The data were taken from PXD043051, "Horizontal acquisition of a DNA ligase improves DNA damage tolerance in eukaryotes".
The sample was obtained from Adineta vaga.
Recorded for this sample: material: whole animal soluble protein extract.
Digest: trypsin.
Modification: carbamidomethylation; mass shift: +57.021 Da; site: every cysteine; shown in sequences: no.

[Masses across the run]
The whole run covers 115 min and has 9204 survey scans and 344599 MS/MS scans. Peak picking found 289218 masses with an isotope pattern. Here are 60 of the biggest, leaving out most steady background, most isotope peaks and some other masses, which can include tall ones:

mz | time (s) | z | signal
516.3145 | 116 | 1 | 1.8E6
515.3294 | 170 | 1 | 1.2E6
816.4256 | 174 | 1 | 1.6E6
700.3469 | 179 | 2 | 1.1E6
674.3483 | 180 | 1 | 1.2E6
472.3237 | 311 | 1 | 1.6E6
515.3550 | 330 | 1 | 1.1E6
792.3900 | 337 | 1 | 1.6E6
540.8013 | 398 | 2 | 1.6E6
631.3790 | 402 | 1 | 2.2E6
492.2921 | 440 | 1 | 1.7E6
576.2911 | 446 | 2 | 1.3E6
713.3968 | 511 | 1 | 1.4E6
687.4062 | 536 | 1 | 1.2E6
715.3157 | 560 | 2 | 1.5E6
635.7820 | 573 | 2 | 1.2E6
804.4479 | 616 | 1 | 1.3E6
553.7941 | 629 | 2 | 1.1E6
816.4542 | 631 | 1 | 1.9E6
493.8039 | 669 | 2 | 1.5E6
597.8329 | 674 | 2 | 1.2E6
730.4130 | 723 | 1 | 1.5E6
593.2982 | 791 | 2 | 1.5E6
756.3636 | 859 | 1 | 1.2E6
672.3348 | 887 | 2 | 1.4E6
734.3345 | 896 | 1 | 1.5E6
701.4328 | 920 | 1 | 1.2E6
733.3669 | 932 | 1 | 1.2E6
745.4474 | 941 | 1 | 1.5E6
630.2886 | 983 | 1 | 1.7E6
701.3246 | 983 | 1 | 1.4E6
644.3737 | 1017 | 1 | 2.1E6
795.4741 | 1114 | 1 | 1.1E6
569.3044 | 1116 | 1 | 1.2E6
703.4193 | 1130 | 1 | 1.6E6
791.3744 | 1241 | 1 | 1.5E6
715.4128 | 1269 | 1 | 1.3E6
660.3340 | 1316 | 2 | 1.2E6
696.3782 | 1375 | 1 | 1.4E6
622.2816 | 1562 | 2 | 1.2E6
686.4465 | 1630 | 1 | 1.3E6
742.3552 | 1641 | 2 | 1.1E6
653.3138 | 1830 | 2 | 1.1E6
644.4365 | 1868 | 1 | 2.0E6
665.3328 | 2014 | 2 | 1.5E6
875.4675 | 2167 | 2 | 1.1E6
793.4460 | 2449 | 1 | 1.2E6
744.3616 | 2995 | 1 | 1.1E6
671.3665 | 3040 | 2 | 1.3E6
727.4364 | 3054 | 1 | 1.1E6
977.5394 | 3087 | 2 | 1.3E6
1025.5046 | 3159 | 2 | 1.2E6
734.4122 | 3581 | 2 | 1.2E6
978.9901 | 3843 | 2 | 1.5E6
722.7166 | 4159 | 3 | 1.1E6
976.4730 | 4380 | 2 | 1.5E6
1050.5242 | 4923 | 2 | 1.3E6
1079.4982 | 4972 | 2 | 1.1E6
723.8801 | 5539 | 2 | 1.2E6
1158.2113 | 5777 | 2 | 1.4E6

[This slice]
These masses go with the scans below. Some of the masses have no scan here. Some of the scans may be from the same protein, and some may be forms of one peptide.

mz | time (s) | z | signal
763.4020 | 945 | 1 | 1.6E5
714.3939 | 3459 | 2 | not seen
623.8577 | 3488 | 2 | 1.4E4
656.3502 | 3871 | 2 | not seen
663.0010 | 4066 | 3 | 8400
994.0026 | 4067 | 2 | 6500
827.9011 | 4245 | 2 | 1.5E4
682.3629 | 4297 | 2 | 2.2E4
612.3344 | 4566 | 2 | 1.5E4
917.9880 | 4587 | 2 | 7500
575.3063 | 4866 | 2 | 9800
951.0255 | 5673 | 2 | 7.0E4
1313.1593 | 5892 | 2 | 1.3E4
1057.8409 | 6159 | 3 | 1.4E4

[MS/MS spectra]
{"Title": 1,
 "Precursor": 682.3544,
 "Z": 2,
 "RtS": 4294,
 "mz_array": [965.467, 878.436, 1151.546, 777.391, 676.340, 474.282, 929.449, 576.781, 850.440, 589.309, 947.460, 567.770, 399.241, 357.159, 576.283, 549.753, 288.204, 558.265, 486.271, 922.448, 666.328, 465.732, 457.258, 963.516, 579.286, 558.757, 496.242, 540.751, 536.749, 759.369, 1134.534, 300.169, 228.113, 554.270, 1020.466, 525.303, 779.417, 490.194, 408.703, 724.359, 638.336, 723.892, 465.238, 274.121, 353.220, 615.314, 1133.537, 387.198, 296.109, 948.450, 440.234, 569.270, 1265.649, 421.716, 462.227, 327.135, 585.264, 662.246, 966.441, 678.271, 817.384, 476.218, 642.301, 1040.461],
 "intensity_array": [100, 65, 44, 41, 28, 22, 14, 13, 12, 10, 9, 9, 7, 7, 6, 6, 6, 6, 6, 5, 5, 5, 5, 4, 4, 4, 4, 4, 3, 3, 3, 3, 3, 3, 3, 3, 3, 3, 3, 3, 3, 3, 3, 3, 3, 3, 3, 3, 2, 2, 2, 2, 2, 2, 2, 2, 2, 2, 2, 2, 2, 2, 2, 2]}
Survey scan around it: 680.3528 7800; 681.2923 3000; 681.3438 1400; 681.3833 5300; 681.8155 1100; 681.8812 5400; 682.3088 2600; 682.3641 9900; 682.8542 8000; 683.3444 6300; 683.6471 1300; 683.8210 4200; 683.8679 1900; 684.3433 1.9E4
Fragment matches: 288.204 = y2 +LR, 474.282 = y3 +W, 589.309 = y4 +D, 676.340 = y5 +S, 777.391 = y6 +T, 878.436 = y7 +T, 965.467 = y8 +S, 1151.546 = y9 +W, 576.283 = y9^2, 399.241 = b3 +VLW, 486.271 = b4 +S, 457.258 = y3-NH3, 759.369 = y6-H2O, 947.460 = y8-H2O, 948.450 = y8-NH3, 1133.537 = y9-H2O, 1134.534 = y9-NH3, 567.770 = y9-NH3^2, 274.121 = internal WS, 300.169 = internal LW, 490.194 = internal TSDW
Putative peptide: VLWSTTSDWLR (prob. 99%)
From: a variant or close relative of Dynein heavy chain 1, axonemal (EDS130_LOCUS5585, A0A813TSS1, Adineta ricciae)

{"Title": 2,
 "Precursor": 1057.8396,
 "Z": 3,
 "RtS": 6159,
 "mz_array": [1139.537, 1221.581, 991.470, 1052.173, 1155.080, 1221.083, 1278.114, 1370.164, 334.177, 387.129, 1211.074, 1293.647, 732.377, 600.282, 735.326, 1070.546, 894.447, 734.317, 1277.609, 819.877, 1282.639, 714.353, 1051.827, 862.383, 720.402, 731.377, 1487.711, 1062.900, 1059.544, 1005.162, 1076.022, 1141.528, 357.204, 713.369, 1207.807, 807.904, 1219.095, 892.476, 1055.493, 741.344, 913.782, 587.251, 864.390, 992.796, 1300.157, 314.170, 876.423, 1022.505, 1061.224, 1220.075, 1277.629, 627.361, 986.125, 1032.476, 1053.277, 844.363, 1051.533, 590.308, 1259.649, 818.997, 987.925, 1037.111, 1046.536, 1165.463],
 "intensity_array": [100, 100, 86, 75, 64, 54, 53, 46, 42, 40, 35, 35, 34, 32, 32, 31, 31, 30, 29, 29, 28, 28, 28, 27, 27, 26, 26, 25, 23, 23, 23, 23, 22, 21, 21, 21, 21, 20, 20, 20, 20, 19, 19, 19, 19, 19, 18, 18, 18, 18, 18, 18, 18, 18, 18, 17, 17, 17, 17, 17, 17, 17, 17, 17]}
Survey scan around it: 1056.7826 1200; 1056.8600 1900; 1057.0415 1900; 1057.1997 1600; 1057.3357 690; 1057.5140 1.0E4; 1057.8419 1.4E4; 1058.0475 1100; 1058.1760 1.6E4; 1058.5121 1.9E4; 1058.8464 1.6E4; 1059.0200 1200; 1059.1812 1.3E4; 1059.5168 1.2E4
Fragment matches: 720.402 = y6, 1139.537 = y20^2, 1221.083 = y21^2 +Y, 1277.609 = y22^2 +L, 1370.164 = y24^2 +GQ, 731.377 = b7, 894.447 = b8 +Y, 1022.505 = b10 +GA, 1141.528 = b20^2, 590.308 = y5-NH3, 600.282 = b6-H2O, 713.369 = b7-H2O, 714.353 = b7-NH3, 876.423 = b8-H2O, 1051.827 = p-H2O^3, 1052.173 = p-NH3^3, 334.177 = internal LYG, 1221.581 = y21^2 isotope, 1278.114 = y22^2 isotope
Putative peptide: SITMGQLYGAFDDLTHEWTDGILSTLMR (prob. 90%)
From: a variant or close relative of Dynein heavy chain 1, axonemal (EDS130_LOCUS5585, A0A813TSS1, Adineta ricciae)

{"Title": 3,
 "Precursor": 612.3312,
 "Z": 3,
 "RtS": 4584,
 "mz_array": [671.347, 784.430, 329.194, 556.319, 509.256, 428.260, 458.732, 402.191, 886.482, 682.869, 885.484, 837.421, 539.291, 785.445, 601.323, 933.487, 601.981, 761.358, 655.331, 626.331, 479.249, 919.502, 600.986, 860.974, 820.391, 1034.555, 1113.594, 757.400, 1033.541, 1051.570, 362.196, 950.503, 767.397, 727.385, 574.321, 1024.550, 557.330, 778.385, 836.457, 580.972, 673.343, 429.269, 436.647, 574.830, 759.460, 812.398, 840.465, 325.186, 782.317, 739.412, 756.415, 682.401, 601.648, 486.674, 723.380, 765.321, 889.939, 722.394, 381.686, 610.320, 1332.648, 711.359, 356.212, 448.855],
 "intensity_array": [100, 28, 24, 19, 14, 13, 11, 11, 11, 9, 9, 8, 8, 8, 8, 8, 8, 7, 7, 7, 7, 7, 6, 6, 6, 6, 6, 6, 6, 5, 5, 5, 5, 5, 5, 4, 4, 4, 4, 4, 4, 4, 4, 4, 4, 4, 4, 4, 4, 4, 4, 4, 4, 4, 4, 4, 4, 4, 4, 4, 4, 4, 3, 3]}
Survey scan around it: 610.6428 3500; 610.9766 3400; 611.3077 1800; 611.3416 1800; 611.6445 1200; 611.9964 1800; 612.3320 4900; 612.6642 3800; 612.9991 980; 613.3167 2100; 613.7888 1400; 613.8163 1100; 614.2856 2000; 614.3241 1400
Fragment matches: 329.194 = y3 +GPR, 428.260 = y4 +V, 556.319 = y5 +Q, 671.347 = y6 +D, 784.430 = y7 +I, 885.484 = y8 +T, 1113.594 = y10 +DL, 860.974 = y15^2, 325.186 = b3 +NPL, 722.394 = b6 +FHL, 837.421 = b7 +D, 950.503 = b8 +L, 1051.570 = b9 +T, 539.291 = y5-NH3, 767.397 = y7-NH3, 820.391 = b7-NH3, 933.487 = b8-NH3, 1033.541 = b9-H2O, 574.321 = b10-NH3^2, 723.380 = internal PLFHLD
Putative peptide: NPLFHLDLTIDQVGPR (prob. 99%)
From: a variant or close relative of Dynein heavy chain 1, axonemal (EDS130_LOCUS5585, A0A813TSS1, Adineta ricciae)

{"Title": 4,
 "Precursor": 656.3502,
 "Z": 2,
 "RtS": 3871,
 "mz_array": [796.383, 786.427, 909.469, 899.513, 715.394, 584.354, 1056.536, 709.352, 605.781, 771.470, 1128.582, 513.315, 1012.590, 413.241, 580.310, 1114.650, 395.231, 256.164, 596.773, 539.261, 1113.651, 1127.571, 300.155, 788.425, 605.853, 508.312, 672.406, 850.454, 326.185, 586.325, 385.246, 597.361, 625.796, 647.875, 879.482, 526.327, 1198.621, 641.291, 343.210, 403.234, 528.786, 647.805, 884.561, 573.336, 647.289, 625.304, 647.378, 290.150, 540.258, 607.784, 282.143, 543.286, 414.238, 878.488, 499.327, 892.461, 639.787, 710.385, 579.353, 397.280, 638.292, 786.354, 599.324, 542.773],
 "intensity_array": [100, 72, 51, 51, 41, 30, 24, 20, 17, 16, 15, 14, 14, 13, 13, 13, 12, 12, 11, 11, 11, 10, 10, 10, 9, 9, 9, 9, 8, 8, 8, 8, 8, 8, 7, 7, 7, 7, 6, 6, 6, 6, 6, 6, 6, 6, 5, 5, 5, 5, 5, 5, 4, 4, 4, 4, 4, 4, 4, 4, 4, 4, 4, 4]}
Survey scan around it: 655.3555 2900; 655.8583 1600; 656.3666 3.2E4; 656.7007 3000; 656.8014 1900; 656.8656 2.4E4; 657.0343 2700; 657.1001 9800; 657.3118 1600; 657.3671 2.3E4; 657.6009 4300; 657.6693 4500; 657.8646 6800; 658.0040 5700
Fragment matches: 580.310 = y4, 709.352 = y5 +E, 796.383 = y6 +S, 909.469 = y7 +I, 1056.536 = y8 +F, 1127.571 = y9 +A, 1198.621 = y10 +A, 256.164 = b3 +LAA, 403.234 = b4 +F, 290.150 = internal AAF
Putative peptide: LAAFISEYELR (prob. 99%)
From: a variant or close relative of Dynein heavy chain 1, axonemal (EDS130_LOCUS5585, A0A813TSS1, Adineta ricciae)
Probable second peptide in the scan: TPTIIAMAGLPAR (2+, m/z 656.38): 300.155 = b3, 343.210 = y3, 413.241 = b4, 513.315 = y5, 526.327 = b5, 584.354 = y6, 597.361 = b6, 715.394 = y7, 786.427 = y8, 899.513 = y9, 1113.651 = y11

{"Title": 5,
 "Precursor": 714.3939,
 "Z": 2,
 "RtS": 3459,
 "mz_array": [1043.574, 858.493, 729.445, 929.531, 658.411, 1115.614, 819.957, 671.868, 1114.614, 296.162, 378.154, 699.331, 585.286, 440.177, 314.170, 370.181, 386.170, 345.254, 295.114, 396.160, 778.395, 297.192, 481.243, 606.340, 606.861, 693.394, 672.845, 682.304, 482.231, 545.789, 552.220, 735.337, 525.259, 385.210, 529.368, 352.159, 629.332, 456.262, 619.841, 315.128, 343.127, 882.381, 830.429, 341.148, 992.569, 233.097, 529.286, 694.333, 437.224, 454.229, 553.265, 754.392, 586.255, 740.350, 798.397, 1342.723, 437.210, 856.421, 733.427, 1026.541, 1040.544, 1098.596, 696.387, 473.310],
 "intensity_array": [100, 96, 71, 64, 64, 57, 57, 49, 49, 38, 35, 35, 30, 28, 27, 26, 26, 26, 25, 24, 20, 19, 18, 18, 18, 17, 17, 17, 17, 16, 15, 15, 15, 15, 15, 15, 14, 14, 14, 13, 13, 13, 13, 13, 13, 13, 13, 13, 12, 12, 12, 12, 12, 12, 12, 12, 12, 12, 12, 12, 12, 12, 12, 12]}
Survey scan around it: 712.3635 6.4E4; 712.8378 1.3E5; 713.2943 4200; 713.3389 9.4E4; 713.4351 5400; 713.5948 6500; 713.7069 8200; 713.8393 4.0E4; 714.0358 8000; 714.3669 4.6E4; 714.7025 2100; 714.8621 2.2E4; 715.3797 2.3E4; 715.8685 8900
Fragment matches: 345.254 = y3 +VVK, 529.368 = y5 +LA, 658.411 = y6 +E, 729.445 = y7 +A, 858.493 = y8 +E, 929.531 = y9 +A, 1043.574 = y10 +N, 1114.614 = y11 +A, 314.170 = b3 +EAL, 385.210 = b4 +A, 699.331 = b7 +NAE, 456.262 = y9-H2O^2, 1026.541 = y10-NH3, 296.162 = b3-H2O, 481.243 = b5-H2O, 482.231 = b5-NH3, 553.265 = b6-NH3, 682.304 = b7-NH3, 882.381 = b9-NH3, 315.128 = internal NAE, 386.170 = internal ANAE, 1115.614 = y11 isotope
Putative peptide: EALANAEAELAVVK (prob. 99%)
From: a variant or close relative of Dynein heavy chain 1, axonemal (EDS130_LOCUS5585, A0A813TSS1, Adineta ricciae)

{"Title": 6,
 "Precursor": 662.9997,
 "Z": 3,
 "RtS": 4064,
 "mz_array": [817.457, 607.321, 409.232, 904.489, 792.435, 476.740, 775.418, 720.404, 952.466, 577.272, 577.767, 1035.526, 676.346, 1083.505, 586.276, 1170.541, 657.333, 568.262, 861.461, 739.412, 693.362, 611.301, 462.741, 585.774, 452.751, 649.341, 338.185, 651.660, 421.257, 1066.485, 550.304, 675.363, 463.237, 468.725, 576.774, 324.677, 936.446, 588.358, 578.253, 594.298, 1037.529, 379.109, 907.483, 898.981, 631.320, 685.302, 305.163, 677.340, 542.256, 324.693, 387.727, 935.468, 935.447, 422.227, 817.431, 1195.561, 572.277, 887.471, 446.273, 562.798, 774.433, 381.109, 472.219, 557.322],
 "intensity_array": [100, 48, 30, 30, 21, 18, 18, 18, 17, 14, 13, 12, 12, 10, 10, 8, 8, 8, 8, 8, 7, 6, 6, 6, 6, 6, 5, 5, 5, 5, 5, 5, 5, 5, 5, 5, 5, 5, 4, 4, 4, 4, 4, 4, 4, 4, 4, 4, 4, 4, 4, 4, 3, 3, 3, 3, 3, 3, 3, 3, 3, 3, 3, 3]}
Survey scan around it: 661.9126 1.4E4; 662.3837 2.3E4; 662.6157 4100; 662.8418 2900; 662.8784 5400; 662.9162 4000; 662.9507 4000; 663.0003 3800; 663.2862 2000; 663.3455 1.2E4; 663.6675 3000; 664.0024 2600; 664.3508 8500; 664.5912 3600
Fragment matches: 421.257 = y3 +VFR, 550.304 = y4 +E, 607.321 = y5 +G, 720.404 = y6 +I, 817.457 = y7 +P, 409.232 = y7^2, 904.489 = y8 +S, 452.751 = y8^2, 1035.526 = y9 +M, 1195.561 = y10 +C, 594.298 = b5, 693.362 = b6 +V, 792.435 = b7 +V, 952.466 = b8 +C, 476.740 = b8^2, 1083.505 = b9 +M, 542.256 = b9^2, 1170.541 = b10 +S, 585.774 = b10^2, 305.163 = y2-NH3, 887.471 = y8-NH3, 338.185 = b3-H2O, 577.272 = b5-NH3, 675.363 = b6-H2O, 676.346 = b6-NH3, 774.433 = b7-H2O, 775.418 = b7-NH3, 935.447 = b8-NH3, 1066.485 = b9-NH3, 576.774 = b10-H2O^2, 657.333 = p-NH3^3, 379.109 = internal CMS
Putative peptide: QNLHTVVCMSPIGEVFR (prob. 99%)
From: a variant or close relative of Dynein heavy chain 1, axonemal (EDS130_LOCUS5585, A0A813TSS1, Adineta ricciae)

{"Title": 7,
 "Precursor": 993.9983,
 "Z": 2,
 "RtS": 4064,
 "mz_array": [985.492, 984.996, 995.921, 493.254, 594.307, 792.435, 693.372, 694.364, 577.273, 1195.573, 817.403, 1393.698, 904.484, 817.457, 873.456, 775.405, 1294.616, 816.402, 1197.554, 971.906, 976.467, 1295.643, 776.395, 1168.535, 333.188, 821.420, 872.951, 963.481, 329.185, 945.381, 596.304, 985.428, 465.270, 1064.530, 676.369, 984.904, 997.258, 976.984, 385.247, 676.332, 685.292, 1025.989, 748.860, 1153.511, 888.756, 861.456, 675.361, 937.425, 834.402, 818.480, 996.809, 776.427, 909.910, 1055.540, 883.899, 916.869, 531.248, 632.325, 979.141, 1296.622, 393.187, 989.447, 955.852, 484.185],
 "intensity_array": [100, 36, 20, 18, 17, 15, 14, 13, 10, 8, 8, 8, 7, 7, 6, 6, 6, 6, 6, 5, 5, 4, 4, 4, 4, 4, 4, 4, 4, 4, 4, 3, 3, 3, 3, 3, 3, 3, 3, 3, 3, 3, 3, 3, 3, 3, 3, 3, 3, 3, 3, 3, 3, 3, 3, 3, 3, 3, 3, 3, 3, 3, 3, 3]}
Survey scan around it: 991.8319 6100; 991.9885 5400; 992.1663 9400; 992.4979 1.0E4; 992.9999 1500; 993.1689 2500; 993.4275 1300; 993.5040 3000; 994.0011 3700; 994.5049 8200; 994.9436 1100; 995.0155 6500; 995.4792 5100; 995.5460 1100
Same neutral mass as scan 6, at another charge and at about the same time. The peaks in common include that scan's b5, b6, b7, y7, y8 and y10.
Fragment matches: 817.457 = y7, 904.484 = y8 +S, 1195.573 = y10 +CM, 1294.616 = y11 +V, 1393.698 = y12 +V, 816.402 = y14^2 +HT, 872.951 = y15^2 +L, 493.254 = b4, 594.307 = b5 +T, 693.372 = b6 +V, 792.435 = b7 +V, 577.273 = b5-NH3, 675.361 = b6-H2O, 676.332 = b6-NH3, 775.405 = b7-NH3, 1153.511 = b10-NH3, 984.996 = p-H2O^2, 985.492 = p-NH3^2, 873.456 = y15^2 isotope
Putative peptide: QNLHTVVCMSPIGEVFR (prob. 99%)
From: a variant or close relative of Dynein heavy chain 1, axonemal (EDS130_LOCUS5585, A0A813TSS1, Adineta ricciae)

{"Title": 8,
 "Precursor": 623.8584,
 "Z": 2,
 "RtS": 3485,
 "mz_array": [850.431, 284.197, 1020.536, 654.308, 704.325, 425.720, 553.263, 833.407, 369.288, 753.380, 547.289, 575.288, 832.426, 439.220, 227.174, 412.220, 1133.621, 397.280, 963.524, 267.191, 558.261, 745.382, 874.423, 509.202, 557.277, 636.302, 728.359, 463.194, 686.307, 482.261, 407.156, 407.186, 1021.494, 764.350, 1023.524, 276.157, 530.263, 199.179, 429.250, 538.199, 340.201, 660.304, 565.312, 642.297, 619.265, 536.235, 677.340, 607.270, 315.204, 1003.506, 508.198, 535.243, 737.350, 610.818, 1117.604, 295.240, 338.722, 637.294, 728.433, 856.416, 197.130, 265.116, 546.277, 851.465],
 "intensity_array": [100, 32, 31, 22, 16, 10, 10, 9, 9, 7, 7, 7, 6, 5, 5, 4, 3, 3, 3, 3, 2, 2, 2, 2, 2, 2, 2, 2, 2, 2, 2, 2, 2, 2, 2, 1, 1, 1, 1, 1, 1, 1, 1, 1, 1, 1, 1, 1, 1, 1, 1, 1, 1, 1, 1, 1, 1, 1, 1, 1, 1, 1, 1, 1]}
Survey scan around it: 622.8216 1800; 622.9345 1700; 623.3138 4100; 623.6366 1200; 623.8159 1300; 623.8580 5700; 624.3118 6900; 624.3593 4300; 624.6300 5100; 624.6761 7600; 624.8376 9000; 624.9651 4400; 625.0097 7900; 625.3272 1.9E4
Fragment matches: 276.157 = y2 +EK, 439.220 = y3 +Y, 553.263 = y4 +N, 654.308 = y5 +T, 753.380 = y6 +V, 850.431 = y7 +P, 425.720 = y7^2, 963.524 = y8 +L, 482.261 = y8^2, 1020.536 = y9 +G, 1133.621 = y10 +L, 227.174 = b2 +LL, 284.197 = b3 +G, 397.280 = b4 +L, 536.235 = y4-NH3, 636.302 = y5-H2O, 832.426 = y7-H2O, 833.407 = y7-NH3, 1003.506 = y9-NH3, 199.179 = a2, 369.288 = a4, 197.130 = internal PV, 407.156 = internal NYE, 412.220 = internal PVTN, 704.325 = internal PVTNYE
Putative peptide: LLGLPVTNYEK (prob. 99%)
From: a variant or close relative of Dynein heavy chain 1, axonemal (EDS130_LOCUS5585, A0A813TSS1, Adineta ricciae)

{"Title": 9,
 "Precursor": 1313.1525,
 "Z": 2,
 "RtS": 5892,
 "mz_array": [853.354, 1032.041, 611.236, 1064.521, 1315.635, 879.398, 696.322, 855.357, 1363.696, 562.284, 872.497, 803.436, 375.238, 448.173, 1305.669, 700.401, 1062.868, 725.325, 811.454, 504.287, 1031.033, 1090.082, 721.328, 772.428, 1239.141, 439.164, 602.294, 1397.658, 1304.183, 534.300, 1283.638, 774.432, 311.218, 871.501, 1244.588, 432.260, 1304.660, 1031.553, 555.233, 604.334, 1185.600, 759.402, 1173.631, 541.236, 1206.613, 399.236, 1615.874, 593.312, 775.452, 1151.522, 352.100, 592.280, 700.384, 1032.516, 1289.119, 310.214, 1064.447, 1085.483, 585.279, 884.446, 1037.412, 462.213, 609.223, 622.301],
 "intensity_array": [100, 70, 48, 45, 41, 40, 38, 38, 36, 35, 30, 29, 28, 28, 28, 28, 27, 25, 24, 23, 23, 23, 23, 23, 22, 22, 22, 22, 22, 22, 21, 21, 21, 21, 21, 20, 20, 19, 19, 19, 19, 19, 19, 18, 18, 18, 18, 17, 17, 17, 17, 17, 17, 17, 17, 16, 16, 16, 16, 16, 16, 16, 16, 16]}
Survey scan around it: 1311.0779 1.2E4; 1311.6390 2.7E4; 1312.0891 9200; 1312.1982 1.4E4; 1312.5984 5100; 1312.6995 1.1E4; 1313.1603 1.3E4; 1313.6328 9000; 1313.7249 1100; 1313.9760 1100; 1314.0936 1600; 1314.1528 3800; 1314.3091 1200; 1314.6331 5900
Fragment matches: 432.260 = y3 +WVK, 592.280 = y4 +C, 721.328 = y5 +E, 1064.521 = y8 +PFV, 1305.669 = y10 +LQ, 448.173 = b4, 611.236 = b5 +Y, 853.354 = b7 +LE, 1304.660 = p-NH3^2
Putative peptide: CGMVYLEPSILGLQPFVECWVK (prob. 90%)
From: a variant or close relative of Dynein heavy chain 1, axonemal (EDS130_LOCUS5585, A0A813TSS1, Adineta ricciae)

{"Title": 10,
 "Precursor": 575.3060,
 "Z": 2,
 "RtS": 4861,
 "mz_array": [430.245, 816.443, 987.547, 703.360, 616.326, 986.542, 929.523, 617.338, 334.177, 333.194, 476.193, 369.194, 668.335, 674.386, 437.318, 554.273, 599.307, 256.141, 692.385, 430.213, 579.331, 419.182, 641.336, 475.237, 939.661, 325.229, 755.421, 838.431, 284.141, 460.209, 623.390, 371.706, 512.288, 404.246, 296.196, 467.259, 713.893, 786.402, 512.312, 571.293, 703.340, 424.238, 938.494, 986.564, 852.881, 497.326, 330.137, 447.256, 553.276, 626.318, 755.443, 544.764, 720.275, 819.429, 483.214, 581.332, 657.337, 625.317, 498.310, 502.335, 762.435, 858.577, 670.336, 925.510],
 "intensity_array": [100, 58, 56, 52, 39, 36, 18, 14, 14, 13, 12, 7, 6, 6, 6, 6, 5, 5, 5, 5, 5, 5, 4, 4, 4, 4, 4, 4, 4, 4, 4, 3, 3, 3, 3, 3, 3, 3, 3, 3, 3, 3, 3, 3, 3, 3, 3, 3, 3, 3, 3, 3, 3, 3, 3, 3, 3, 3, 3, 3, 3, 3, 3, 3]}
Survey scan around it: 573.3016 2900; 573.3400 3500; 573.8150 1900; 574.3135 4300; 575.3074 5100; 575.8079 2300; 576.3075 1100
Fragment matches: 333.194 = y2 +WK, 430.245 = y3 +P, 616.326 = y4 +W, 703.360 = y5 +S, 816.443 = y6 +L, 929.523 = y7 +L, 986.542 = y8 +G, 334.177 = b3 +YGL, 447.256 = b4 +L, 599.307 = y4-NH3, 284.141 = internal WP
Putative peptide: YGLLSWPWK (prob. 99%)
From: a variant or close relative of Dynein heavy chain 1, axonemal (EDS130_LOCUS5585, A0A813TSS1, Adineta ricciae)

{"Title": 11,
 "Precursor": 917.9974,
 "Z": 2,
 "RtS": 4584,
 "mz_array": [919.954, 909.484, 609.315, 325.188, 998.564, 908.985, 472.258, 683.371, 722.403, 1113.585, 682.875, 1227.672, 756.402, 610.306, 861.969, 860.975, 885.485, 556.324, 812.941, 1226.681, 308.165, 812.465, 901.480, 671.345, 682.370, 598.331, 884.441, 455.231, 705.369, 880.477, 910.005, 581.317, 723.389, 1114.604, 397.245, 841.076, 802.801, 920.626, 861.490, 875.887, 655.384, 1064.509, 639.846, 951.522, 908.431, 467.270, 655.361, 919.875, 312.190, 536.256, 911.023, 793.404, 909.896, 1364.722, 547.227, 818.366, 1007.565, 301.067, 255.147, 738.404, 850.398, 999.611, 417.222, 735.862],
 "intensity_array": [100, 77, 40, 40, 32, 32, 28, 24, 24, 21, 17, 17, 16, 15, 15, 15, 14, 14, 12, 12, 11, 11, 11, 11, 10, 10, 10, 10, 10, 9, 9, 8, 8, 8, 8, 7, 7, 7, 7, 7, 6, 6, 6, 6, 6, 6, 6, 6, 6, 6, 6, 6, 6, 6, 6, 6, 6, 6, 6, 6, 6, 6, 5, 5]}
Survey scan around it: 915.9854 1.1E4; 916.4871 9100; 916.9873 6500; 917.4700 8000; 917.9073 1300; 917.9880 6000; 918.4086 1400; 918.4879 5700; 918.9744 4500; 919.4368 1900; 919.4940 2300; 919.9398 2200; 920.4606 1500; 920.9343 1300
The same neutral mass as scan 3, at another charge and at about the same time. The peaks in common include scan 3's b3, b6, y5, y6, y8, y10 and y15^2.
Fragment matches: 556.324 = y5, 671.345 = y6 +D, 885.485 = y8 +TI, 998.564 = y9 +L, 1113.585 = y10 +D, 1226.681 = y11 +L, 682.370 = y12^2 +H, 860.975 = y15^2 +PLF, 325.188 = b3 +NPL, 472.258 = b4 +F, 609.315 = b5 +H, 722.403 = b6 +L, 255.147 = y2-NH3, 308.165 = b3-NH3, 455.231 = b4-NH3, 705.369 = b6-NH3, 581.317 = a5, 908.985 = p-H2O^2, 909.484 = p-NH3^2, 723.389 = internal PLFHLD, 682.875 = y12^2 isotope, 683.371 = y12^2 2nd isotope
Putative peptide: NPLFHLDLTIDQVGPR (prob. 99%)
From: a variant or close relative of Dynein heavy chain 1, axonemal (EDS130_LOCUS5585, A0A813TSS1, Adineta ricciae)

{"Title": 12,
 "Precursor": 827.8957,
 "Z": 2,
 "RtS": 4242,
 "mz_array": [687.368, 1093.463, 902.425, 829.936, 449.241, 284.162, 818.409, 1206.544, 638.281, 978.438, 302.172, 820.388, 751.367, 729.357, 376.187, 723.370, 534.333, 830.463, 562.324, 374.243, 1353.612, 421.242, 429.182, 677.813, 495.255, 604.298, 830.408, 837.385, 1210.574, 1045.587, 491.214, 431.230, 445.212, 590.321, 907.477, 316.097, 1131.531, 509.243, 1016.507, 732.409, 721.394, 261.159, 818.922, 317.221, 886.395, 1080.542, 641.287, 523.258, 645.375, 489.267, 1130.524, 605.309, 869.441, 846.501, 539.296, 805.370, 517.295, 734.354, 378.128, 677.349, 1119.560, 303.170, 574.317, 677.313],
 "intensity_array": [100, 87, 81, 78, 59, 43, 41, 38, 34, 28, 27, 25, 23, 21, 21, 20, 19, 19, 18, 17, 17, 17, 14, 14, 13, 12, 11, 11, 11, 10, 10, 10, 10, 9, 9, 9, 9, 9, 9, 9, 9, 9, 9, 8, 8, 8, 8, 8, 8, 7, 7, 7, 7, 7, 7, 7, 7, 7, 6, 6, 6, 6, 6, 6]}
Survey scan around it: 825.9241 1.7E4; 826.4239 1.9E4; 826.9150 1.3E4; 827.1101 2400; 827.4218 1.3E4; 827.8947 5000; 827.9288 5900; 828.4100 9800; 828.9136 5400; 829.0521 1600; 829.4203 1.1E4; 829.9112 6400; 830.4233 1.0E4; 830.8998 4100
Fragment matches: 317.221 = y3 +IGK, 374.243 = y4 +G, 489.267 = y5 +D, 590.321 = y6 +T, 687.368 = y7 +P, 818.409 = y8 +M, 978.438 = y9 +C, 1093.463 = y10 +D, 1206.544 = y11 +I, 1353.612 = y12 +F, 677.313 = y12^2, 302.172 = b3 +STL, 449.241 = b4 +F, 562.324 = b5 +I, 677.349 = b6 +D, 837.385 = b7 +C, 284.162 = b3-H2O, 431.230 = b4-H2O, 421.242 = a4, 261.159 = internal LF, 376.187 = internal FID
Putative peptide: STLFIDCMPTDGIGK (prob. 99%)
From: a variant or close relative of Dynein heavy chain 1, axonemal (EDS130_LOCUS5585, A0A813TSS1, Adineta ricciae)

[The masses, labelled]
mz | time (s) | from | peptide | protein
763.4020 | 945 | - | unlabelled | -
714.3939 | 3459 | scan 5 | EALANAEAELAVVK | a variant or close relative of Dynein heavy chain 1, axonemal (A0A813TSS1)
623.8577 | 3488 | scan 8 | LLGLPVTNYEK | a variant or close relative of Dynein heavy chain 1, axonemal (A0A813TSS1)
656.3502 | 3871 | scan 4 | LAAFISEYELR | a variant or close relative of Dynein heavy chain 1, axonemal (A0A813TSS1)
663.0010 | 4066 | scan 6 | QNLHTVVCMSPIGEVFR | a variant or close relative of Dynein heavy chain 1, axonemal (A0A813TSS1)
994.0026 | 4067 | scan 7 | QNLHTVVCMSPIGEVFR | a variant or close relative of Dynein heavy chain 1, axonemal (A0A813TSS1)
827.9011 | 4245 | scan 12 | STLFIDCMPTDGIGK | a variant or close relative of Dynein heavy chain 1, axonemal (A0A813TSS1)
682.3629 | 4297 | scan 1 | VLWSTTSDWLR | a variant or close relative of Dynein heavy chain 1, axonemal (A0A813TSS1)
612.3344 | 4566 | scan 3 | NPLFHLDLTIDQVGPR | a variant or close relative of Dynein heavy chain 1, axonemal (A0A813TSS1)
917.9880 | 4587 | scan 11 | NPLFHLDLTIDQVGPR | a variant or close relative of Dynein heavy chain 1, axonemal (A0A813TSS1)
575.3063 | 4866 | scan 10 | YGLLSWPWK | a variant or close relative of Dynein heavy chain 1, axonemal (A0A813TSS1)
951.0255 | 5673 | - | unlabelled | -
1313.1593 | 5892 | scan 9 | CGMVYLEPSILGLQPFVECWVK | a variant or close relative of Dynein heavy chain 1, axonemal (A0A813TSS1)
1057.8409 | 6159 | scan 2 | SITMGQLYGAFDDLTHEWTDGILSTLMR | a variant or close relative of Dynein heavy chain 1, axonemal (A0A813TSS1)

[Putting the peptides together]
- Scans 1, 2, 3, 4, 5, 6, 7, 8, 9, 10, 11 and 12: 10 peptides of Dynein heavy chain 1, axonemal (EDS130_LOCUS5585, A0A813TSS1, Adineta ricciae) or of its close relatives.